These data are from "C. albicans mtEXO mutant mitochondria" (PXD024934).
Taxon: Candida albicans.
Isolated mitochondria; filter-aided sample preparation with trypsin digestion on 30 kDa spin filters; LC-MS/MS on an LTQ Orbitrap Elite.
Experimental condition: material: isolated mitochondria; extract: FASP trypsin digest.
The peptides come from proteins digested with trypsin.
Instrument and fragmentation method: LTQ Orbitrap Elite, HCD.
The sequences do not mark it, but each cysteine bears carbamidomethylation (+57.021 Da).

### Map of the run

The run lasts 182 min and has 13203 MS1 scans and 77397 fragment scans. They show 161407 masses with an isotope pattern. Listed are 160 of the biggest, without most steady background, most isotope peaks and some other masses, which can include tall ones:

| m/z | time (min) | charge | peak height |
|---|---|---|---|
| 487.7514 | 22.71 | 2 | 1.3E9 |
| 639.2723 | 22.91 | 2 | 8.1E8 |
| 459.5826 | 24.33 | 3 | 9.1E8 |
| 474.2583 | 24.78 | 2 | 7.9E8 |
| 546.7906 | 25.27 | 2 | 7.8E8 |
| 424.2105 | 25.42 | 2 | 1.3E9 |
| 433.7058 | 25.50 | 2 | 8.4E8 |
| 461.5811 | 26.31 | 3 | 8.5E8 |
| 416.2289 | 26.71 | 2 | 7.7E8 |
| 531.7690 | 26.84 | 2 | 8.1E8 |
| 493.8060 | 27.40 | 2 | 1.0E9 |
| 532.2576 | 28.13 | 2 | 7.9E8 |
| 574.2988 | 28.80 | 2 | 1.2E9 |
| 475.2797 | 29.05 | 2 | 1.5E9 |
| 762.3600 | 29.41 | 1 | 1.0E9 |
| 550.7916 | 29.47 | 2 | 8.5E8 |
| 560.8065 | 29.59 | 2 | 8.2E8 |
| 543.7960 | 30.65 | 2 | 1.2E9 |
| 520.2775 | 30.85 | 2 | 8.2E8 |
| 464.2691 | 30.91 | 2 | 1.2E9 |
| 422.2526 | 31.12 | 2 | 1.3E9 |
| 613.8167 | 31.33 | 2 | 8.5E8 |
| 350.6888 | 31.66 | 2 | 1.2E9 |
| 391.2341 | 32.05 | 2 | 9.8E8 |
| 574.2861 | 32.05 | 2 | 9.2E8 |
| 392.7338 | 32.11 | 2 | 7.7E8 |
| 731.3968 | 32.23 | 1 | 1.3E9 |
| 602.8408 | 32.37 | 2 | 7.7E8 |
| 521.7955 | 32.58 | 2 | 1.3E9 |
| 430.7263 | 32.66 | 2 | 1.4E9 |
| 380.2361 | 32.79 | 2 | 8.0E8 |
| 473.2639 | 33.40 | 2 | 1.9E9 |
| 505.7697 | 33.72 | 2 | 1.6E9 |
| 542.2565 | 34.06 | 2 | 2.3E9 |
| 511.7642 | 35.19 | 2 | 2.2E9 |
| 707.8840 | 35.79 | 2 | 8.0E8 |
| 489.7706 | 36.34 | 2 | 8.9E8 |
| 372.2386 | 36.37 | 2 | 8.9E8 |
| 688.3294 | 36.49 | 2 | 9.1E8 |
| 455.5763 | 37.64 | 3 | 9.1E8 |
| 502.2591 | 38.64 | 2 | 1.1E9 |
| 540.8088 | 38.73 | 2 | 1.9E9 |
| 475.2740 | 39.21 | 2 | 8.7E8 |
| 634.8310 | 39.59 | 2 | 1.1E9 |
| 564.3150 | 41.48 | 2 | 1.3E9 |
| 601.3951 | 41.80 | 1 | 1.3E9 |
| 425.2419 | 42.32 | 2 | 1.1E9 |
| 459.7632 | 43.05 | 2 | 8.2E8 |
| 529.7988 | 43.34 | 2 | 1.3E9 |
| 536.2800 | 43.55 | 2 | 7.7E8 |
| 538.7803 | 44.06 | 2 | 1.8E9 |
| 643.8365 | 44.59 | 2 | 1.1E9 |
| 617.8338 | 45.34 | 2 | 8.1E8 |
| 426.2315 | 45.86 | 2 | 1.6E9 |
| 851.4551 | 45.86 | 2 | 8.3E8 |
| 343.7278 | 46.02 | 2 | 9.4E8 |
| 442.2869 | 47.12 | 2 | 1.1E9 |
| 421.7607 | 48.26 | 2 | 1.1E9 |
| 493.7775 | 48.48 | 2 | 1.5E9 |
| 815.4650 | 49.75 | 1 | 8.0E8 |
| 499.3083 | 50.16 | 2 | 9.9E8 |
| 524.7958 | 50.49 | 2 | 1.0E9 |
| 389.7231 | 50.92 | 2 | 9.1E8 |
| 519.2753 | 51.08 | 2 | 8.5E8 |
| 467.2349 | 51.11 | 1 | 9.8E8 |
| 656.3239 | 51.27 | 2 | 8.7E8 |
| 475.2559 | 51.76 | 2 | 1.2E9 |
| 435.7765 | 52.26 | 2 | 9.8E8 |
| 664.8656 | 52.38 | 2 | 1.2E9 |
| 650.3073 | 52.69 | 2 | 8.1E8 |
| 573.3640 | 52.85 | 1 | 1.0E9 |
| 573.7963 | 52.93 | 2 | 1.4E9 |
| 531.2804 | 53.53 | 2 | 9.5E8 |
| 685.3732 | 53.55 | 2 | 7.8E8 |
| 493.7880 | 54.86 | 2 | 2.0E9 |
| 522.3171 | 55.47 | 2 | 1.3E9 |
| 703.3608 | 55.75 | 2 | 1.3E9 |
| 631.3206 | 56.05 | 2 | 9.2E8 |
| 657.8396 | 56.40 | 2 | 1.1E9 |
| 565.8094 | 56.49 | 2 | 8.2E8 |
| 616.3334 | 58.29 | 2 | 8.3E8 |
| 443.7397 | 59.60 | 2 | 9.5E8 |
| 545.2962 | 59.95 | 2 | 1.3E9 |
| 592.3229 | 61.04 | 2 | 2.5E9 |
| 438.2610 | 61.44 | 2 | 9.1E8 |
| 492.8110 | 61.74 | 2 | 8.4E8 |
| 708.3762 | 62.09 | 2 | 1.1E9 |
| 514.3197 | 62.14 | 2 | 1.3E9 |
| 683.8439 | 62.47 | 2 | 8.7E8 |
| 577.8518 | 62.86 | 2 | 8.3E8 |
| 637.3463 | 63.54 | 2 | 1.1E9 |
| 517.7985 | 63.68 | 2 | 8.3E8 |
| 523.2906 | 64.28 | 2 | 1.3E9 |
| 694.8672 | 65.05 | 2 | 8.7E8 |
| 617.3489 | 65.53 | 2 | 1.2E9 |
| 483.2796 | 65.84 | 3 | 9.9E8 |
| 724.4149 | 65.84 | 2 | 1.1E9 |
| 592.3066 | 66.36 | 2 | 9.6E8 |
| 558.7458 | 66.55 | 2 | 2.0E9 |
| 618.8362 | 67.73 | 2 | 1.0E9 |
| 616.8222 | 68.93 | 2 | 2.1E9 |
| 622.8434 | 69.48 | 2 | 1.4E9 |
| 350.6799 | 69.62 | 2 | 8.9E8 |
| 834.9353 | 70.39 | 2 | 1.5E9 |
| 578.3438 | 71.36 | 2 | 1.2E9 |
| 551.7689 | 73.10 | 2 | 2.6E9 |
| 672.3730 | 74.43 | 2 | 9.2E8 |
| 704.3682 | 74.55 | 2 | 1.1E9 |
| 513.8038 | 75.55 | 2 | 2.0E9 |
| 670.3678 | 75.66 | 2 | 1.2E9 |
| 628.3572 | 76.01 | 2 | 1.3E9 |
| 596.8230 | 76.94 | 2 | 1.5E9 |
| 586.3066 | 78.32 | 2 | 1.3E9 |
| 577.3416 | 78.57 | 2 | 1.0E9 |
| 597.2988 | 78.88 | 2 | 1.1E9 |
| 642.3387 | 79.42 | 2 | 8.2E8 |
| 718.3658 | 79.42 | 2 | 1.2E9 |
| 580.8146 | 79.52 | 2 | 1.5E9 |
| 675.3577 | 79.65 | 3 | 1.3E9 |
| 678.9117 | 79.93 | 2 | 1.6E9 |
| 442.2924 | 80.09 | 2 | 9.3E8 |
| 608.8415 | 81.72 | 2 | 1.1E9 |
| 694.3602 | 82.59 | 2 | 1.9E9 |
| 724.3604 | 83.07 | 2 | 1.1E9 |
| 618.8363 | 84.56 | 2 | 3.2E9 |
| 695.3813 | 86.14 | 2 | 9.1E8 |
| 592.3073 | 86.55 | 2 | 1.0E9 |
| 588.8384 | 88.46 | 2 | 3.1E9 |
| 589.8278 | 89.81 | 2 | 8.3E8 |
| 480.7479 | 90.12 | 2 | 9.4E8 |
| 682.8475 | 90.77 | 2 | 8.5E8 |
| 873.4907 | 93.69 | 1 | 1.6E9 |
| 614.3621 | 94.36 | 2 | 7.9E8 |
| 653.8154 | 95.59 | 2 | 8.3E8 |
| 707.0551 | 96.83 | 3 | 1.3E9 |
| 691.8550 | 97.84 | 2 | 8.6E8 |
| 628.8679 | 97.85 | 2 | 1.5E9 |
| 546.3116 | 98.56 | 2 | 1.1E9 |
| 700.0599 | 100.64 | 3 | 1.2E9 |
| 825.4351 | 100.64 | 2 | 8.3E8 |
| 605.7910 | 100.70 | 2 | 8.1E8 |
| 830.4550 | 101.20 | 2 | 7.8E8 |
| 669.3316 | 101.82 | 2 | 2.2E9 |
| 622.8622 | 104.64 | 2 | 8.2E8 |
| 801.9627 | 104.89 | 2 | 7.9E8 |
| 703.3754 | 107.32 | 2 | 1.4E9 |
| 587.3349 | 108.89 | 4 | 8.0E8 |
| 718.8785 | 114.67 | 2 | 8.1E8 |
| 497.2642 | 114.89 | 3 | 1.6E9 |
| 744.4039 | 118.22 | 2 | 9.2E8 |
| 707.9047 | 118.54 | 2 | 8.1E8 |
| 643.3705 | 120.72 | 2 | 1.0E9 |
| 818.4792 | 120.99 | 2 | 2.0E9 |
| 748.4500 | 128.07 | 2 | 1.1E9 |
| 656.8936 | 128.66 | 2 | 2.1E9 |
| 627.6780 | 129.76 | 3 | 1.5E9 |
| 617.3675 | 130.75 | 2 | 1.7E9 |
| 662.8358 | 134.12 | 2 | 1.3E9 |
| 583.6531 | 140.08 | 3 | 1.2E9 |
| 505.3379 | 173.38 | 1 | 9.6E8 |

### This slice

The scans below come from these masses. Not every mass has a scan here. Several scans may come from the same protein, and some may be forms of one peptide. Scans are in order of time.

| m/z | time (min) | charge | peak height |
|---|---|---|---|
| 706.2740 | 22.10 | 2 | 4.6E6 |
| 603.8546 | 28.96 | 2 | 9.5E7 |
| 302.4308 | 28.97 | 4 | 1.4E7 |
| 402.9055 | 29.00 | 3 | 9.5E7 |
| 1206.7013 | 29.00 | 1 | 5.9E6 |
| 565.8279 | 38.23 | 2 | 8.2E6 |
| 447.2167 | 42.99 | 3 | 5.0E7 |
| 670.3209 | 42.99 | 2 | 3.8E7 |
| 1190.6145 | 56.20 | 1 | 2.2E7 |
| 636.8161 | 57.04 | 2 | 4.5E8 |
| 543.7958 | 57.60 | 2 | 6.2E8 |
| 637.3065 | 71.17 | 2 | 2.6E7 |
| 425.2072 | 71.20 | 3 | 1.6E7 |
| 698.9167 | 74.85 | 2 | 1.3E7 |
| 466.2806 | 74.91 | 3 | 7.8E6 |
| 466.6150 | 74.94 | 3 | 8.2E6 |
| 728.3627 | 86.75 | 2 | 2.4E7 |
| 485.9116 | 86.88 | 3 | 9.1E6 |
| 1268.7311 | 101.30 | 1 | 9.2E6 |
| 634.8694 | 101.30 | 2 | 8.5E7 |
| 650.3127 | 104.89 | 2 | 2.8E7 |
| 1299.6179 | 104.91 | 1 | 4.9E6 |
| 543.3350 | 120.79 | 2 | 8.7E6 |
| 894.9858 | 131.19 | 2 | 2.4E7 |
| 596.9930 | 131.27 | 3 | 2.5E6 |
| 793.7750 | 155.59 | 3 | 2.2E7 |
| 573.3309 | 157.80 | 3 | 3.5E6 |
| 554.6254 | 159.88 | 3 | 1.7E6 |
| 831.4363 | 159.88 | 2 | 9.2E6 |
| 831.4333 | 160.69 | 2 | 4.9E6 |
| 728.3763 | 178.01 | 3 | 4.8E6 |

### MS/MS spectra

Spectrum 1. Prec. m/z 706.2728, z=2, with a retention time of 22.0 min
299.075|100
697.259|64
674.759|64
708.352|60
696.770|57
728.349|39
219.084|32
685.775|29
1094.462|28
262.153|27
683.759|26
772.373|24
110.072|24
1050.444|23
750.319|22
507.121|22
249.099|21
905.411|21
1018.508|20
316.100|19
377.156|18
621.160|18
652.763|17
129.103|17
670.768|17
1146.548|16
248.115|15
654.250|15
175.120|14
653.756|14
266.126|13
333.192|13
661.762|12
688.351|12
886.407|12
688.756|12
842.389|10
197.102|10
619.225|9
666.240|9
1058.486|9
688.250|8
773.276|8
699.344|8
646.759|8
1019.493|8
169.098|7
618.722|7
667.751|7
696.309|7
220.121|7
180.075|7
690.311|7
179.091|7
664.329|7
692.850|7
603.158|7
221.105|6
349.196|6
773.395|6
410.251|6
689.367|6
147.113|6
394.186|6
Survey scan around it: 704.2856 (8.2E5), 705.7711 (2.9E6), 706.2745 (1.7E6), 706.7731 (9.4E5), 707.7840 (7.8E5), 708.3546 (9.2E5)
Rank 1: unassigned

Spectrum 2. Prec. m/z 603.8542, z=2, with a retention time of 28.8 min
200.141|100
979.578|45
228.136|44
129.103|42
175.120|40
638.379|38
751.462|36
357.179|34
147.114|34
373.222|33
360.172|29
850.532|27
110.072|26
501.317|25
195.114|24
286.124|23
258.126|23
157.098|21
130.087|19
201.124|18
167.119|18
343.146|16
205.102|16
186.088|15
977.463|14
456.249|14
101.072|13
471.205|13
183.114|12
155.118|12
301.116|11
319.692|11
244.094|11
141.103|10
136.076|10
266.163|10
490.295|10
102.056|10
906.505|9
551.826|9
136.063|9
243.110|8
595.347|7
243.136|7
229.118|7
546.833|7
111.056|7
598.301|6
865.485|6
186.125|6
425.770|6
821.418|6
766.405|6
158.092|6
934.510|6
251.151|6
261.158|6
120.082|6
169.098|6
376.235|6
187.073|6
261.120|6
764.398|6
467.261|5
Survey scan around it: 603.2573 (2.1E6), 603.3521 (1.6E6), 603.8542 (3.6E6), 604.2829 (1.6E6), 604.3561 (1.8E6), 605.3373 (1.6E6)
Rank 1: NIEVLHKPTR
Posterior probability: 99%
Protein: Mitochondrial 54S ribosomal protein IMG1 (CAALFM_C501050CA, A0A1D8PN49)
Ion assignments:
imm E	102.06
imm H	110.07
y1-17	158.09
y1	175.12
a2	200.14
int EV-28	201.12
b2	228.14
int EV	229.12
int IE	243.14
int LH	251.15
int HK	266.16
y5^2	319.69
b3	357.18
y3	373.22
y6^2	376.24
y7^2	425.77
b4	456.25
y8^2	490.30
y4	501.32
y9^2	546.83
precursor-17^2	595.35
y5	638.38
y6	751.46
y7	850.53
y8	979.58

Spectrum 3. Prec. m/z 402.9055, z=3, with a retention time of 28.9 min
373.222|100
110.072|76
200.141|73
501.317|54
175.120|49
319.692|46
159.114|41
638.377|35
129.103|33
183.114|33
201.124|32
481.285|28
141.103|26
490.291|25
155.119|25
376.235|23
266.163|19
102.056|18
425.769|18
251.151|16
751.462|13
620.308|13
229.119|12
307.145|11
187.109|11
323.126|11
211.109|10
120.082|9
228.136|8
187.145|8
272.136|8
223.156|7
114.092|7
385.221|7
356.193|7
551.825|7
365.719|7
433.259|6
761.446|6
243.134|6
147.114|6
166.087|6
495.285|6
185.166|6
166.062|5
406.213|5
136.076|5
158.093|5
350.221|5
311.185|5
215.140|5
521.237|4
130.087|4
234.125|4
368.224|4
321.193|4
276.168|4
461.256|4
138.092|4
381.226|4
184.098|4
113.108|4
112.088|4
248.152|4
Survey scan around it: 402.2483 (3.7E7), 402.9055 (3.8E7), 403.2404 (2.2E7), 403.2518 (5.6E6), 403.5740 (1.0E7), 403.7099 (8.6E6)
Same neutral mass as scan 2, in a different charge state and at about the same time. Shared peaks include that scan's y3, y4, y5, y5^2, y6, y6^2, y7^2 and y8^2.
Rank 1: NIEVLHKPTR
Posterior probability: 99%
Protein: Mitochondrial 54S ribosomal protein IMG1 (CAALFM_C501050CA, A0A1D8PN49)
Ion assignments:
imm E	102.06
imm H	110.07
imm R-17	112.09
y1-17	158.09
y1	175.12
a2	200.14
int EV-28	201.12
b2-17	211.11
int IE-28	215.14
int LH-28	223.16
b2	228.14
int EV	229.12
int IE	243.13
int LH	251.15
int HK	266.16
y2	276.17
y5^2	319.69
int VLH	350.22
y3-17	356.19
y3	373.22
y6^2	376.24
y7^2	425.77
y8-18^2	481.29
y8^2	490.29
y4	501.32
y5	638.38
y6	751.46

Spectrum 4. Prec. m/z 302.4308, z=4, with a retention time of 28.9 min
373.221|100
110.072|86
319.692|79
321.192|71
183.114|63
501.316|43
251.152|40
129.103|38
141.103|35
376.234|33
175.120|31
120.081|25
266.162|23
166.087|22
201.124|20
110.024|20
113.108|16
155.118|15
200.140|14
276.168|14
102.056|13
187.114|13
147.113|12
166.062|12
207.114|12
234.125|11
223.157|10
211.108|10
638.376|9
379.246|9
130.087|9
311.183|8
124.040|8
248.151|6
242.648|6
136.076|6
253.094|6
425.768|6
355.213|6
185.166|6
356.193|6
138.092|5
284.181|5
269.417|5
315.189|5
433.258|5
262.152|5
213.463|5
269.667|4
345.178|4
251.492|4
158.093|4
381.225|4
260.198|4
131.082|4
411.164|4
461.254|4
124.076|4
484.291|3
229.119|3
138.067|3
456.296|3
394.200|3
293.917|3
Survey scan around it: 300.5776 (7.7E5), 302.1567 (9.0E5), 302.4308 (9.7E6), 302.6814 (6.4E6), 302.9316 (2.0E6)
The same neutral mass as scan 2, in a different charge state and at about the same time. The peaks in common include scan 2's y1, y3, y4, y5, y5^2, y6^2 and y7^2.
Rank 1: NIEVLHKPTR
Posterior probability: 99%
Protein: Mitochondrial 54S ribosomal protein IMG1 (CAALFM_C501050CA, A0A1D8PN49)
Ion assignments:
imm E	102.06
imm H	110.07
y1-17	158.09
y1	175.12
y3^2	187.11
a2	200.14
int EV-28	201.12
b2-17	211.11
y5^3	213.46
int LH-28	223.16
int EV	229.12
y4-17^2	242.65
int LH	251.15
int HK	266.16
y2	276.17
y7^3	284.18
b8^3	311.18
y5^2	319.69
y3-18	355.21
y3-17	356.19
y3	373.22
y6^2	376.23
int LHK	379.25
y7^2	425.77
y4-17	484.29
y4	501.32
y5	638.38

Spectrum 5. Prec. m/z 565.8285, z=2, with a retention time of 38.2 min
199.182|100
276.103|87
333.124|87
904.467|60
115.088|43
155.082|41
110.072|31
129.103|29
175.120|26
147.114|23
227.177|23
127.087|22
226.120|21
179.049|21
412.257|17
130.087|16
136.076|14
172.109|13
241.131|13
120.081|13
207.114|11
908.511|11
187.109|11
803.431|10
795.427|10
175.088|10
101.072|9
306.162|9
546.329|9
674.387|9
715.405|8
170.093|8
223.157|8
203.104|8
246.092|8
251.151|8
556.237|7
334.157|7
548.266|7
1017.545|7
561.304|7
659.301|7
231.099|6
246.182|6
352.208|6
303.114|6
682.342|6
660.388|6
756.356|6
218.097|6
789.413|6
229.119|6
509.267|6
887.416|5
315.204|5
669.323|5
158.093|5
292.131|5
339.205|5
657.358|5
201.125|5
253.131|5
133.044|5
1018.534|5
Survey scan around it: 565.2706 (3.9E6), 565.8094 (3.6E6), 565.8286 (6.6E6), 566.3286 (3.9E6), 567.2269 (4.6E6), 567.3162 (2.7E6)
Rank 1: LITEQSNVVK
Posterior probability: 99%
Protein: Rab family GTPase (YPT53, Q5A2B1)
Ion assignments:
imm Q	101.07
y1-18	129.10
y1-17	130.09
y1	147.11
a2	199.18
b2	227.18
y2	246.18
y5	546.33
y6-17	657.36
y6	674.39
y7	803.43
y8	904.47

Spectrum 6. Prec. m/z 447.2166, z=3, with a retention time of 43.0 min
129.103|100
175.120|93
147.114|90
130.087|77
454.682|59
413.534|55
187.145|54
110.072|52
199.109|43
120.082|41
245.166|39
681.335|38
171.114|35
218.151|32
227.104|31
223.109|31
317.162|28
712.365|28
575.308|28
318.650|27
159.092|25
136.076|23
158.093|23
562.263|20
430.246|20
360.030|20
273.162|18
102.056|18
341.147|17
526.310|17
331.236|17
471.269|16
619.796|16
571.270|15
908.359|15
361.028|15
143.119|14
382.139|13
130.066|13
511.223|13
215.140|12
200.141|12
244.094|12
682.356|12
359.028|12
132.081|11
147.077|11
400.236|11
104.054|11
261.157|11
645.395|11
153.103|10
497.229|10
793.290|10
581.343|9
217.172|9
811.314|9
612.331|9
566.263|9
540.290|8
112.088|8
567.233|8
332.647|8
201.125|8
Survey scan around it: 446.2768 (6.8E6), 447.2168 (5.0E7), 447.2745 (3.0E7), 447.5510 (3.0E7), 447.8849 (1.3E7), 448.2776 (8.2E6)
Rank 1: TPENWHEDLAK
Posterior probability: 99%
Protein: ATPase associated with various cellular activities (AAA) family protein (FOB64_003708, A0A8H6BY62)
Ion assignments:
imm E	102.06
imm H	110.07
y1-18	129.10
y1-17	130.09
y1	147.11
imm W	159.09
a2	171.11
b2	199.11
y2-18	200.14
y2-17	201.13
y2	218.15
y3	331.24
int PEN	341.15
int HED	382.14
y10^3	413.53
y9-18^2	562.26
int ENWH	567.23
y9^2	571.27
y5	575.31
y10^2	619.80
y6	712.37

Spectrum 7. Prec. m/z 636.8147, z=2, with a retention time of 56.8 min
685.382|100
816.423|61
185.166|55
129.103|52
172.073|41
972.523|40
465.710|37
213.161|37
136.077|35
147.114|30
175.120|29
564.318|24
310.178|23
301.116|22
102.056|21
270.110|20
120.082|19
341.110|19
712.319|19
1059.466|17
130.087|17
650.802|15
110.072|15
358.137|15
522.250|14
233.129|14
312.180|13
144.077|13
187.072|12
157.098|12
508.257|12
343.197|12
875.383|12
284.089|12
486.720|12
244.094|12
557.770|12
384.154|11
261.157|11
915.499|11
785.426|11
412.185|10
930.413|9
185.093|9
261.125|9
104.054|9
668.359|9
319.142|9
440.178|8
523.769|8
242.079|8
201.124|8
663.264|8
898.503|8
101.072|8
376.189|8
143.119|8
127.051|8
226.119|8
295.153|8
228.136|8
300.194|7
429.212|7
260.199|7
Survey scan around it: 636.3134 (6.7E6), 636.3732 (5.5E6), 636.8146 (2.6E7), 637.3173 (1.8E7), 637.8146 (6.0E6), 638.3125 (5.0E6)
Rank 1: NGEGVMPYLHR
Posterior probability: 99%
Protein: Mitochondrial 54S ribosomal protein IMG1 (CAALFM_C501050CA, A0A1D8PN49)
Ion assignments:
imm E	102.06
imm M	104.05
imm H	110.07
int GV-28	129.10
imm Y	136.08
a2	144.08
int GV	157.10
b2	172.07
y1	175.12
int GE	187.07
int PY-28	233.13
int GEG	244.09
int PY	261.13
b3-17	284.09
y2-17	295.15
b3	301.12
y2	312.18
b4-17	341.11
y5^2	343.20
b4	358.14
b5-17	440.18
y5-17	668.36
y5	685.38
y6	816.42
y7	915.50
y8	972.52
Probable second peptide in the scan: VLSPYSAEDYK [z=2] - y1 147.11, b2 213.16, b3 300.19, y2 310.18, y6 712.32, y7 875.38, y9 1059.47

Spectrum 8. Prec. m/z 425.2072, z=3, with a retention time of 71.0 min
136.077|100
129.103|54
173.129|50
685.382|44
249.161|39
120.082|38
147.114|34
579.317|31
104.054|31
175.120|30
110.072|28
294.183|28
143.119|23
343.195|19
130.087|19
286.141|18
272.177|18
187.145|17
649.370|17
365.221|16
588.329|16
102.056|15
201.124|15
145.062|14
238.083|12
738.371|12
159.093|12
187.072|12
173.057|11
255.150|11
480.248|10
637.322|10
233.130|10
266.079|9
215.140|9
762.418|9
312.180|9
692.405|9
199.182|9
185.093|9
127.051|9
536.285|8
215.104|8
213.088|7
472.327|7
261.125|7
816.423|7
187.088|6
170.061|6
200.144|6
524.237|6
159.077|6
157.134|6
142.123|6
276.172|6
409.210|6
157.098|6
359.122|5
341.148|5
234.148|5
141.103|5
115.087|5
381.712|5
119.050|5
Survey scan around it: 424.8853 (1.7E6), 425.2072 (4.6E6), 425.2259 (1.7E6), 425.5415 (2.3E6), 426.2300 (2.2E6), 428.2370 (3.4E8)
Compared with scan 7, this peptide measures about 0.98 Da heavier. Recurring here: that scan's y1, y2, y5, y5^2 and y6. Shifted by that mass: scan 7's b2 to 173.06, b4 to 359.12.
Rank 1: N(deam)GEGVMPYLHR
Posterior probability: 98%
Protein: Mitochondrial 54S ribosomal protein IMG1 (CAALFM_C501050CA, A0A1D8PN49)
Ion assignments:
imm E	102.06
imm M	104.05
imm H	110.07
imm Y	136.08
a2	145.06
b2	173.06
y1	175.12
int EGV	286.14
y2	312.18
y5^2	343.20
b4	359.12
y4	588.33
y5	685.38
y6	816.42

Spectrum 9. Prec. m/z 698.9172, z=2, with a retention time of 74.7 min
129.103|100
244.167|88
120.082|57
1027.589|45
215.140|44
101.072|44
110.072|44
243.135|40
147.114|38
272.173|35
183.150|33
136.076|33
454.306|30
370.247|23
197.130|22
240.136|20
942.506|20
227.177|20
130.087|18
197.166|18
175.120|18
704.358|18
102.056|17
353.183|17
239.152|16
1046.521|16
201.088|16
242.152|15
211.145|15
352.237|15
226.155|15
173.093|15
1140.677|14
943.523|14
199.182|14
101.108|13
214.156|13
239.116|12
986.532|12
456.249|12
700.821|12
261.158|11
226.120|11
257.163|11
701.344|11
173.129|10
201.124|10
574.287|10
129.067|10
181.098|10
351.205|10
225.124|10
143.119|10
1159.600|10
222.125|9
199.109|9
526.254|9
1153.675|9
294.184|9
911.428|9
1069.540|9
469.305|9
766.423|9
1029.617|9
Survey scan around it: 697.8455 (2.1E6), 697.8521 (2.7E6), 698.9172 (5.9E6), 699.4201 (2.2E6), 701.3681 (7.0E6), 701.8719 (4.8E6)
Rank 1: KQLPTVFEPLPK
Posterior probability: 90%
Protein: Mitochondrial 54S ribosomal protein IMG1 (CAALFM_C501050CA, A0A1D8PN49)
Ion assignments:
imm Q	101.07
a1	101.11
imm E	102.06
imm F	120.08
y1-18	129.10
y1-17	130.09
y1	147.11
y2-18	226.16
b2-18	239.15
b2-17	240.14
y2	244.17
b2	257.16
b3-18	352.24
b3	370.25
y4	454.31
int PTVFE	574.29
b8	943.52
y9	1027.59
y10	1140.68
b10	1153.68

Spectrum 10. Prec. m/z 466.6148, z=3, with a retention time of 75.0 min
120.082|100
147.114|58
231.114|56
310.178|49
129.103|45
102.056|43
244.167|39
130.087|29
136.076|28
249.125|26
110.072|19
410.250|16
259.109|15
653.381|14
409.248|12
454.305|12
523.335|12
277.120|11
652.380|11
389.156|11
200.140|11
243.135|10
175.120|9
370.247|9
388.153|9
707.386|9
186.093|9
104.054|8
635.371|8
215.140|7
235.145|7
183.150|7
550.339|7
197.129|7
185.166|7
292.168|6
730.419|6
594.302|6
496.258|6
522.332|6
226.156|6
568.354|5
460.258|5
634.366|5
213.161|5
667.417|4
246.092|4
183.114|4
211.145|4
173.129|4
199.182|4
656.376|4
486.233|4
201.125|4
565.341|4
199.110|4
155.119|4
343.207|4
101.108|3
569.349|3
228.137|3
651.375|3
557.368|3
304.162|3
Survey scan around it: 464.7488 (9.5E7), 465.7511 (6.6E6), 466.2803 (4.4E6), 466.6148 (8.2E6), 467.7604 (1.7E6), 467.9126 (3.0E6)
Rank 1: KQLPTVFEPLPK with an M+1 precursor
Posterior probability: 99%
Protein: Mitochondrial 54S ribosomal protein IMG1 (CAALFM_C501050CA, A0A1D8PN49)
Ion assignments:
a1	101.11
imm E	102.06
imm F	120.08
y1-18	129.10
y1-17	130.09
y1	147.11
y2-18	226.16
y2	244.17
b3	370.25
y4	454.31
b5-18	550.34
y5-18	565.34
b5	568.35
b6	667.42
y6	730.42

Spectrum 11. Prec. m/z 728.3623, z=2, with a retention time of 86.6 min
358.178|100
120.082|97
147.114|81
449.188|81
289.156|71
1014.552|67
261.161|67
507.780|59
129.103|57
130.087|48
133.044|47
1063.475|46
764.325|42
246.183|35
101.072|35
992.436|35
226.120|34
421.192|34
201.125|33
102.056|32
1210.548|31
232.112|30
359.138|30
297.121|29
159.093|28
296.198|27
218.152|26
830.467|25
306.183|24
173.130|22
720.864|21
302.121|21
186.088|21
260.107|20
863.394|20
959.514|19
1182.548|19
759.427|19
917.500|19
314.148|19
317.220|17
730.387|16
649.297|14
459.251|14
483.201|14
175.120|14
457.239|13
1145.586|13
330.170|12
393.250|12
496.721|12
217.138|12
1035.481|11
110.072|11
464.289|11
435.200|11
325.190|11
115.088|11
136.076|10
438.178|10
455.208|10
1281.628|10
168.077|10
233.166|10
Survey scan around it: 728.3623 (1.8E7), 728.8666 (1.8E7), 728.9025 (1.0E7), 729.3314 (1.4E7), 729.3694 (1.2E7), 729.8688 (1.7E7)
Rank 1: RYDVDDVEAFVK
Posterior probability: 99%
Protein: Mitochondrial 54S ribosomal protein IMG1 (CAALFM_C501050CA, A0A1D8PN49)
Ion assignments:
imm E	102.06
imm F	120.08
y1-18	129.10
y1-17	130.09
imm Y	136.08
y1	147.11
y2	246.18
y3	393.25
b3	435.20
y4	464.29
b8^2	496.72
b5	649.30
b6	764.33
b7	863.39
b8	992.44
a9	1035.48
b9	1063.48
a10	1182.55
b10	1210.55

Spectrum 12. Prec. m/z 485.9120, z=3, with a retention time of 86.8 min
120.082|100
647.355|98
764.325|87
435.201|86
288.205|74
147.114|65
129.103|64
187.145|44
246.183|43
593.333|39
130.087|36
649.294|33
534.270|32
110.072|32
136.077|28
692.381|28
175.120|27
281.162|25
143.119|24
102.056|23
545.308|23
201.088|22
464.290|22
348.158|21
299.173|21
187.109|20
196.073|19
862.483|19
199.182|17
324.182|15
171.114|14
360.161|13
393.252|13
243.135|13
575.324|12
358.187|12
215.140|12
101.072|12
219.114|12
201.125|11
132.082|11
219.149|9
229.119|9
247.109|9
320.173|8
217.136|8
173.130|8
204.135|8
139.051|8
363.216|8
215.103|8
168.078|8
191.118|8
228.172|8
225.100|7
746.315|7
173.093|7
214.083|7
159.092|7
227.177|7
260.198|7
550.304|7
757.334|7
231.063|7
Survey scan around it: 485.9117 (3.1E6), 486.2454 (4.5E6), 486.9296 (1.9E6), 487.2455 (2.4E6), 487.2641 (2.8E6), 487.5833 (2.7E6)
Same neutral mass as scan 11, in a different charge state and at about the same time. Recurring here: scan 11's b3, b5, b6, y1, y2, y3 and y4.
Rank 1: RYDVDDVEAFVK
Posterior probability: 99%
Protein: Mitochondrial 54S ribosomal protein IMG1 (CAALFM_C501050CA, A0A1D8PN49)
Ion assignments:
imm E	102.06
imm F	120.08
y1-18	129.10
y1-17	130.09
imm Y	136.08
y1	147.11
int EA-28	173.09
int DV-28	187.11
int AF-28	191.12
int EA	201.09
int VE-28	201.13
int DV	215.10
int AF	219.11
y2-18	228.17
int VE	229.12
int DD	231.06
y2	246.18
b2	320.17
int EAF	348.16
y3	393.25
b3	435.20
y4	464.29
b4	534.27
y5-18	575.32
y5	593.33
b5	649.29
b6-18	746.32
b6	764.33

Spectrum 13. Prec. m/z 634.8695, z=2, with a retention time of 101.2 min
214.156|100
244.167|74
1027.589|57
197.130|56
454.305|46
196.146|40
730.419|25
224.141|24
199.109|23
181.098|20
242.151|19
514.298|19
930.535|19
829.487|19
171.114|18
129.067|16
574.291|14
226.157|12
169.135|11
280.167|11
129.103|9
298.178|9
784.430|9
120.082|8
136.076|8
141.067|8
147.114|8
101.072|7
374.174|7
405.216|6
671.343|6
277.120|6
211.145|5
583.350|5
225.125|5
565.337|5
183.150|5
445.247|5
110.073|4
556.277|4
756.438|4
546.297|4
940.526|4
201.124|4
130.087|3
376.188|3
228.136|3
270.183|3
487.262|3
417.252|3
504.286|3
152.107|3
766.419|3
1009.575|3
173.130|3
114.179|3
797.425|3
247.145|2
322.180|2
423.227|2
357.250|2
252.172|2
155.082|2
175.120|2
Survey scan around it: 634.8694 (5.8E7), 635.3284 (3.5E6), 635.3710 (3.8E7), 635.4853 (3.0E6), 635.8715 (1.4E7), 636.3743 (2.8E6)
Against scan 9, this peptide measures about 128.10 Da lighter. Recurring here: that scan's y1, y2, y4 and y9. Shifted by that mass: that scan's b3 to 242.15 (b2 here).
Rank 1: QLPTVFEPLPK
Posterior probability: 99%
Protein: Mitochondrial 54S ribosomal protein IMG1 (CAALFM_C501050CA, A0A1D8PN49)
Ion assignments:
a1	101.07
imm F	120.08
y1-18	129.10
y1-17	130.09
y1	147.11
int PT-28	171.11
int TV-28	173.13
int PT-18	181.10
int LP-28	183.15
int PT	199.11
int TV	201.12
int LP	211.15
a2	214.16
b2-18	224.14
b2-17	225.13
y2-18	226.16
b2	242.15
y2	244.17
int VF	247.15
int FE	277.12
int PTV-18	280.17
int PTV	298.18
b3-17	322.18
y3	357.25
int FEP	374.17
int VFE	376.19
b4-17	423.23
int PTVF	445.25
y4	454.31
y9^2	514.30
y5-18	565.34
int PTVFE	574.29
y5	583.35
int PTVFEP	671.34
y6	730.42
b7-18	797.43
y7	829.49
y8	930.54
y9-18	1009.58
y9	1027.59

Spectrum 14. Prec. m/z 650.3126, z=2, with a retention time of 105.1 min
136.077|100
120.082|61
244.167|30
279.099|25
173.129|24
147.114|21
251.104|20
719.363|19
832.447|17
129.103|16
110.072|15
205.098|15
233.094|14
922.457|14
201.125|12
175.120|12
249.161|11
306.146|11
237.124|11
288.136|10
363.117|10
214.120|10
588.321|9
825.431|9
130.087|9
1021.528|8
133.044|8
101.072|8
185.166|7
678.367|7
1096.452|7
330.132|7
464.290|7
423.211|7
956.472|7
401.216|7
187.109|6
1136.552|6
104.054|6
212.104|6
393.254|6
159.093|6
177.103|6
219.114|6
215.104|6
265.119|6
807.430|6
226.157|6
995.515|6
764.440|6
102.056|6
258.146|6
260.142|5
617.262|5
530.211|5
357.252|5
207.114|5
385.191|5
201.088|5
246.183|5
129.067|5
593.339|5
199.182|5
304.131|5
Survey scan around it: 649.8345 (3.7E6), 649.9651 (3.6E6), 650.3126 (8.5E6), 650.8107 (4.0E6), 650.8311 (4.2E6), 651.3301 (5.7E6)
Relative to scan 11, this peptide measures about 156.10 Da lighter. Recurring here: scan 11's y1, y2, y3 and y4. Moved by the same mass: scan 11's b3 to 279.10 (b2 here).
Rank 1: YDVDDVEAFVK
Posterior probability: 99%
Protein: Mitochondrial 54S ribosomal protein IMG1 (CAALFM_C501050CA, A0A1D8PN49)
Ion assignments:
imm E	102.06
imm F	120.08
y1-18	129.10
y1-17	130.09
imm Y	136.08
y1	147.11
y2	246.18
a2	251.10
b2	279.10
int DVD	330.13
y3	393.25
y4	464.29
y5	593.34
y7	807.43
y8	922.46
y9	1021.53
y10	1136.55
Probable second peptide in the scan: FGTYIMACLPK [z=2] - b2 205.10, y2 244.17, b3 306.15, y3 357.25, y5 588.32, y6 719.36, y7 832.45, y8 995.52

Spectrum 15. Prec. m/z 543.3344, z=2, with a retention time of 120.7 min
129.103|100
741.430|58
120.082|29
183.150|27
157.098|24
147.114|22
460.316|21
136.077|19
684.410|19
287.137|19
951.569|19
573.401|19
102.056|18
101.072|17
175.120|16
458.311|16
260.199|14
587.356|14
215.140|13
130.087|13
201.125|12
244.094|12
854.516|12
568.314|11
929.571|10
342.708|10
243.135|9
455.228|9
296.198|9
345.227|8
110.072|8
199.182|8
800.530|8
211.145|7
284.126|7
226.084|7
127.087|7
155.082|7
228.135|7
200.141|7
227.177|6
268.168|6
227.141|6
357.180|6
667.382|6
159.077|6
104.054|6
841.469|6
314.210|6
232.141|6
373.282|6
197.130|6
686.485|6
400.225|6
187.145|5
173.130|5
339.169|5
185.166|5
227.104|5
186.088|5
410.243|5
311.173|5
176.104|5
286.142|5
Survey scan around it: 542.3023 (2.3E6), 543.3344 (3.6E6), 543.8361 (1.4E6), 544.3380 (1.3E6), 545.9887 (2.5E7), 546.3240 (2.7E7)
Rank 1: GVENIISLIK
Posterior probability: 99%
Protein: Leucine-rich repeat-containing protein (CAALFM_CR09410WA, A0A1D8PTY3)
Ion assignments:
imm E	102.06
a2	129.10
y1-17	130.09
y1	147.11
b2	157.10
y2	260.20
b3	286.14
int IIS-18	296.20
int IIS	314.21
int ENI-18	339.17
int ENI	357.18
y3	373.28
y4	460.32
y5	573.40
y6	686.49
y7	800.53
y8	929.57

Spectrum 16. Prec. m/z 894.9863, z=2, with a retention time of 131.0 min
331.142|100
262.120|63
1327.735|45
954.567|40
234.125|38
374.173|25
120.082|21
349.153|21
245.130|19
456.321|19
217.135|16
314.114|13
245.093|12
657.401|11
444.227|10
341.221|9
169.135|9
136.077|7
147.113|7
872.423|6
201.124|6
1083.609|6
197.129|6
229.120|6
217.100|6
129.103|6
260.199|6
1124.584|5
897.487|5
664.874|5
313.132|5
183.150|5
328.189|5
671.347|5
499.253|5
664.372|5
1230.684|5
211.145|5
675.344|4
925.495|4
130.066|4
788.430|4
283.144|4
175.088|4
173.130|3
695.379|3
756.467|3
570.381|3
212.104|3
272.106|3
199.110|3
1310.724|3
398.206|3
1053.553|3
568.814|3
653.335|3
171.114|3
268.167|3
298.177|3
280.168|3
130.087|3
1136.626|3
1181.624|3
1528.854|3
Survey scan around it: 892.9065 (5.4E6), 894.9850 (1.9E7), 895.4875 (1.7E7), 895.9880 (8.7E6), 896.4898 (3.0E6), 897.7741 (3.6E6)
Rank 1: NFSLPFEPTVSNPVIK
Posterior probability: 99%
Protein: ATPase associated with various cellular activities (AAA) family protein (FOB64_003708, A0A8H6BY62)
Ion assignments:
imm F	120.08
y1-18	129.10
y1-17	130.09
y1	147.11
int PV-28	169.14
int PT-28	171.11
int SL-28	173.13
int LP-28	183.15
int PV	197.13
int PT	199.11
int SL	201.12
int LP	211.15
int NP	212.10
int PF-28	217.14
a2	234.13
b2-17	245.09
int PF	245.13
y2	260.20
b2	262.12
int SLP-18	280.17
int SLP	298.18
b3-18	331.14
b3	349.15
int PFE	374.17
int VSNP	398.21
b4-18	444.23
y4	456.32
int PTVSN	499.25
y6	657.40
y12^2	664.37
y12^2 M+1	664.87
int PFEPTV	671.35
y7	756.47
y9	954.57
y10	1083.61
y11	1230.68
y12	1327.74

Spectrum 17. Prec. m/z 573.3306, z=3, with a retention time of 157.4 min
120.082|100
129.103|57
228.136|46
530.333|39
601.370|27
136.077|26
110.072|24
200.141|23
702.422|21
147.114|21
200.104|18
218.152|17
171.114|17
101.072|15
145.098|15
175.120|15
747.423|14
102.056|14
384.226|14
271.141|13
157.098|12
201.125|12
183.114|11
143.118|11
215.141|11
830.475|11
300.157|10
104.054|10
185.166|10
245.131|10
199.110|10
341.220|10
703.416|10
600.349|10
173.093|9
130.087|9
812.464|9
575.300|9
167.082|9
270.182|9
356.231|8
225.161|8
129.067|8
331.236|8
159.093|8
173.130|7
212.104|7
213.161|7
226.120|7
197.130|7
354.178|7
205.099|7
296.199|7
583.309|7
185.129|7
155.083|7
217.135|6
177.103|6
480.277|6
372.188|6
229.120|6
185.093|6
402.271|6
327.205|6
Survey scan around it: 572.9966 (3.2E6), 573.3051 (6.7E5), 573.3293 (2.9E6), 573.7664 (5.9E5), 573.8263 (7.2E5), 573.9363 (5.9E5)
Rank 1: no confident match
Part of the spectrum fits: GVINIVSGFGATAGAAIAK [z=3] - y1 147.11, b2 157.10, y2 218.15, b3 270.18, y3 331.24, b4 384.23, y4 402.27, y6 530.33, y7 601.37, y10 830.48

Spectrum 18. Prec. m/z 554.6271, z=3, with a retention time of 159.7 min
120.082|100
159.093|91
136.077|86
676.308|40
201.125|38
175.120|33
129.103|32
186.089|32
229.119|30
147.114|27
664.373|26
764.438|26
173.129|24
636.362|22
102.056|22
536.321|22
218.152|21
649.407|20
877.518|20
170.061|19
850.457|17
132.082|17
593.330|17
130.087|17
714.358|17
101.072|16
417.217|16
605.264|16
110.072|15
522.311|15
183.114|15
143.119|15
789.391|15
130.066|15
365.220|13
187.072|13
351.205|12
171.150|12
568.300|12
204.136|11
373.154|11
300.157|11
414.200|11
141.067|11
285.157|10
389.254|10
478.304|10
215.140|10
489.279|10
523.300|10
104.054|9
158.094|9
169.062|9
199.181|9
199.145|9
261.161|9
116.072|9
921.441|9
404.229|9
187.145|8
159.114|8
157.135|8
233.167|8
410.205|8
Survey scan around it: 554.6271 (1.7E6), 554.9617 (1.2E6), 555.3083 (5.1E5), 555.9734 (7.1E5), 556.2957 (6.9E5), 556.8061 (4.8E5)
Rank 1: ANVEVEGIWADLFAK
Posterior probability: 99%
Protein: Large ribosomal subunit protein P1A (RPP1A, Q9HFQ7)
Ion assignments:
imm E	102.06
imm F	120.08
y1-18	129.10
y1-17	130.09
y1	147.11
a2	158.09
imm W	159.09
b2-17	169.06
y3^2	183.11
b2	186.09
y2-17	201.13
y2	218.15
b3	285.16
int EGI	300.16
y3	365.22
int WAD	373.15
b4	414.20
y7-17^2	417.22
y4	478.30
y5	593.33
y6	664.37
y7	850.46

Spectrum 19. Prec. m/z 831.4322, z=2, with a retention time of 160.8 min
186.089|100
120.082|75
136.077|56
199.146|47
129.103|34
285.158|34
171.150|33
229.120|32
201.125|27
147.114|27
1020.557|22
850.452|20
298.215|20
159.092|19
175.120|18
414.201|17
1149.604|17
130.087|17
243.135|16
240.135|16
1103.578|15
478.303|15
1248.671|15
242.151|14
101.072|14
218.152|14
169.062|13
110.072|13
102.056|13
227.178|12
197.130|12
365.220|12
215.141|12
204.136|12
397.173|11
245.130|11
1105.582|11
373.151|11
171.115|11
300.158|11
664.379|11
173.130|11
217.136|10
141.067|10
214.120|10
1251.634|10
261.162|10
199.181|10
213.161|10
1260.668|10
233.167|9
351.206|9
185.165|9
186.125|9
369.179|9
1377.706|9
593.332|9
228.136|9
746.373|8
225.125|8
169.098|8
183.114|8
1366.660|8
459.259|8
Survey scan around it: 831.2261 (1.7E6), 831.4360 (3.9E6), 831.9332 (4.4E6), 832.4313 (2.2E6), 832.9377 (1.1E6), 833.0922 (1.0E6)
The same neutral mass as scan 18, at another charge. Shared peaks include scan 18's b3, b4, y1, y2, y3, y4, y5 and y7.
Rank 1: ANVEVEGIWADLFAK
Posterior probability: 99%
Protein: Large ribosomal subunit protein P1A (RPP1A, Q9HFQ7)
Ion assignments:
imm E	102.06
imm F	120.08
y1-18	129.10
y1-17	130.09
y1	147.11
imm W	159.09
b2-17	169.06
int GI	171.12
b2	186.09
int NV-28	186.13
y2-17	201.13
int NV	214.12
y2	218.15
int VE	229.12
int LF-28	233.17
int LF	261.16
b3	285.16
int EGI	300.16
y3	365.22
int WAD	373.15
b4-17	397.17
b4	414.20
y4	478.30
y5	593.33
y7	850.45
y9	1020.56
y10	1149.60
y11	1248.67
y12	1377.71

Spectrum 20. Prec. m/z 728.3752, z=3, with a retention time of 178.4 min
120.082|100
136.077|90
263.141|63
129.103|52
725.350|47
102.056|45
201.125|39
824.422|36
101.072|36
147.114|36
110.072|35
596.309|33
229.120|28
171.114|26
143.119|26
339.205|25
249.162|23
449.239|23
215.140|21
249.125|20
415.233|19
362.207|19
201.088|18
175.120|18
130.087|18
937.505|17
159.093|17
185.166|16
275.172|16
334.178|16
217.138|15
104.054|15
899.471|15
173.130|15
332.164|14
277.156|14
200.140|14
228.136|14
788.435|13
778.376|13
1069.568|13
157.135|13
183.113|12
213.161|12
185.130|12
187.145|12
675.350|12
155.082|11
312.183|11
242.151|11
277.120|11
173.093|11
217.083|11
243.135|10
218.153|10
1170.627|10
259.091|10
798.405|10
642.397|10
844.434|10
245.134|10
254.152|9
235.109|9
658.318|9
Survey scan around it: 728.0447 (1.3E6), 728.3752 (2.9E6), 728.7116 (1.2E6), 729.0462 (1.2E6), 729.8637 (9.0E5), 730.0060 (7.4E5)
Rank 1: no reliable match

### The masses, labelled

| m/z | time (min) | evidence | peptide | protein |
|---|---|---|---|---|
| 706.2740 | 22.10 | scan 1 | not assigned | - |
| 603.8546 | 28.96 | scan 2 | NIEVLHKPTR | Mitochondrial 54S ribosomal protein IMG1 (A0A1D8PN49) |
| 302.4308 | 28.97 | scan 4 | NIEVLHKPTR | Mitochondrial 54S ribosomal protein IMG1 (A0A1D8PN49) |
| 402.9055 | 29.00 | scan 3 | NIEVLHKPTR | Mitochondrial 54S ribosomal protein IMG1 (A0A1D8PN49) |
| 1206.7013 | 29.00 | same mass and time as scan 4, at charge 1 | NIEVLHKPTR | Mitochondrial 54S ribosomal protein IMG1 (A0A1D8PN49) |
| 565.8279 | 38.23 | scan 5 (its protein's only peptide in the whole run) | LITEQSNVVK | YPT53 (rests on one peptide) |
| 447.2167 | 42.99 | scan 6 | TPENWHEDLAK | ATPase associated with various cellular activities (AAA) family protein (A0A8H6BY62) |
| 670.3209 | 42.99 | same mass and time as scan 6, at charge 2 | TPENWHEDLAK | ATPase associated with various cellular activities (AAA) family protein (A0A8H6BY62) |
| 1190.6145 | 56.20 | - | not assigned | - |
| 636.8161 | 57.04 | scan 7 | NGEGVMPYLHR | Mitochondrial 54S ribosomal protein IMG1 (A0A1D8PN49) |
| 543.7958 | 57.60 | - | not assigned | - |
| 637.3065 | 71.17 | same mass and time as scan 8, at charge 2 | N(deam)GEGVMPYLHR | Mitochondrial 54S ribosomal protein IMG1 (A0A1D8PN49) |
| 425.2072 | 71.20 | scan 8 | N(deam)GEGVMPYLHR | Mitochondrial 54S ribosomal protein IMG1 (A0A1D8PN49) |
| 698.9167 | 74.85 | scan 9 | KQLPTVFEPLPK | Mitochondrial 54S ribosomal protein IMG1 (A0A1D8PN49) |
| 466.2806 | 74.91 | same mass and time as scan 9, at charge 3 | KQLPTVFEPLPK | Mitochondrial 54S ribosomal protein IMG1 (A0A1D8PN49) |
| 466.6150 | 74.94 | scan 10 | KQLPTVFEPLPK with an M+1 precursor | Mitochondrial 54S ribosomal protein IMG1 (A0A1D8PN49) |
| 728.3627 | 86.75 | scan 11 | RYDVDDVEAFVK | Mitochondrial 54S ribosomal protein IMG1 (A0A1D8PN49) |
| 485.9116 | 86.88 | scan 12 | RYDVDDVEAFVK | Mitochondrial 54S ribosomal protein IMG1 (A0A1D8PN49) |
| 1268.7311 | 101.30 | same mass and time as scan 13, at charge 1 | QLPTVFEPLPK | Mitochondrial 54S ribosomal protein IMG1 (A0A1D8PN49) |
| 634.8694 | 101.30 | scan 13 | QLPTVFEPLPK | Mitochondrial 54S ribosomal protein IMG1 (A0A1D8PN49) |
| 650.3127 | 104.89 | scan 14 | YDVDDVEAFVK | Mitochondrial 54S ribosomal protein IMG1 (A0A1D8PN49) |
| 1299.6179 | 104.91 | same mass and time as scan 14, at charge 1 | YDVDDVEAFVK | Mitochondrial 54S ribosomal protein IMG1 (A0A1D8PN49) |
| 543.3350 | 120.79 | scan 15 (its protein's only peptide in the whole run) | GVENIISLIK | Leucine-rich repeat-containing protein (A0A1D8PTY3) (rests on one peptide) |
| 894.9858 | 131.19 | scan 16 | NFSLPFEPTVSNPVIK | ATPase associated with various cellular activities (AAA) family protein (A0A8H6BY62) |
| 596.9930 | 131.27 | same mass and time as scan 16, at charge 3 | NFSLPFEPTVSNPVIK | ATPase associated with various cellular activities (AAA) family protein (A0A8H6BY62) |
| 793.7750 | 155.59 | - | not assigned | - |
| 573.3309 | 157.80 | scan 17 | not assigned | - |
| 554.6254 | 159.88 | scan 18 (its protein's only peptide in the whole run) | ANVEVEGIWADLFAK | RPP1A (rests on one peptide) |
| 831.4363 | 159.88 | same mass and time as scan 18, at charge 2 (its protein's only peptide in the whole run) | ANVEVEGIWADLFAK | RPP1A (rests on one peptide) |
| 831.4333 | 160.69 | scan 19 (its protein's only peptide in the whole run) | ANVEVEGIWADLFAK | RPP1A (rests on one peptide) |
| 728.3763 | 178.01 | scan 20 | not assigned | - |

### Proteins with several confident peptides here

- Scans 2, 3, 4, 7, 8, 9, 10, 11, 12, 13 and 14: 6 peptides of Mitochondrial 54S ribosomal protein IMG1 (CAALFM_C501050CA, A0A1D8PN49). These scans cover residues 26-37, 40-50, 131-140 and 155-166 of its 180 residues.
- Scans 6 and 16: 2 peptides of ATPase associated with various cellular activities (AAA) family protein (FOB64_003708, A0A8H6BY62). These scans cover residues 43-53 and 60-75 of its 764 residues.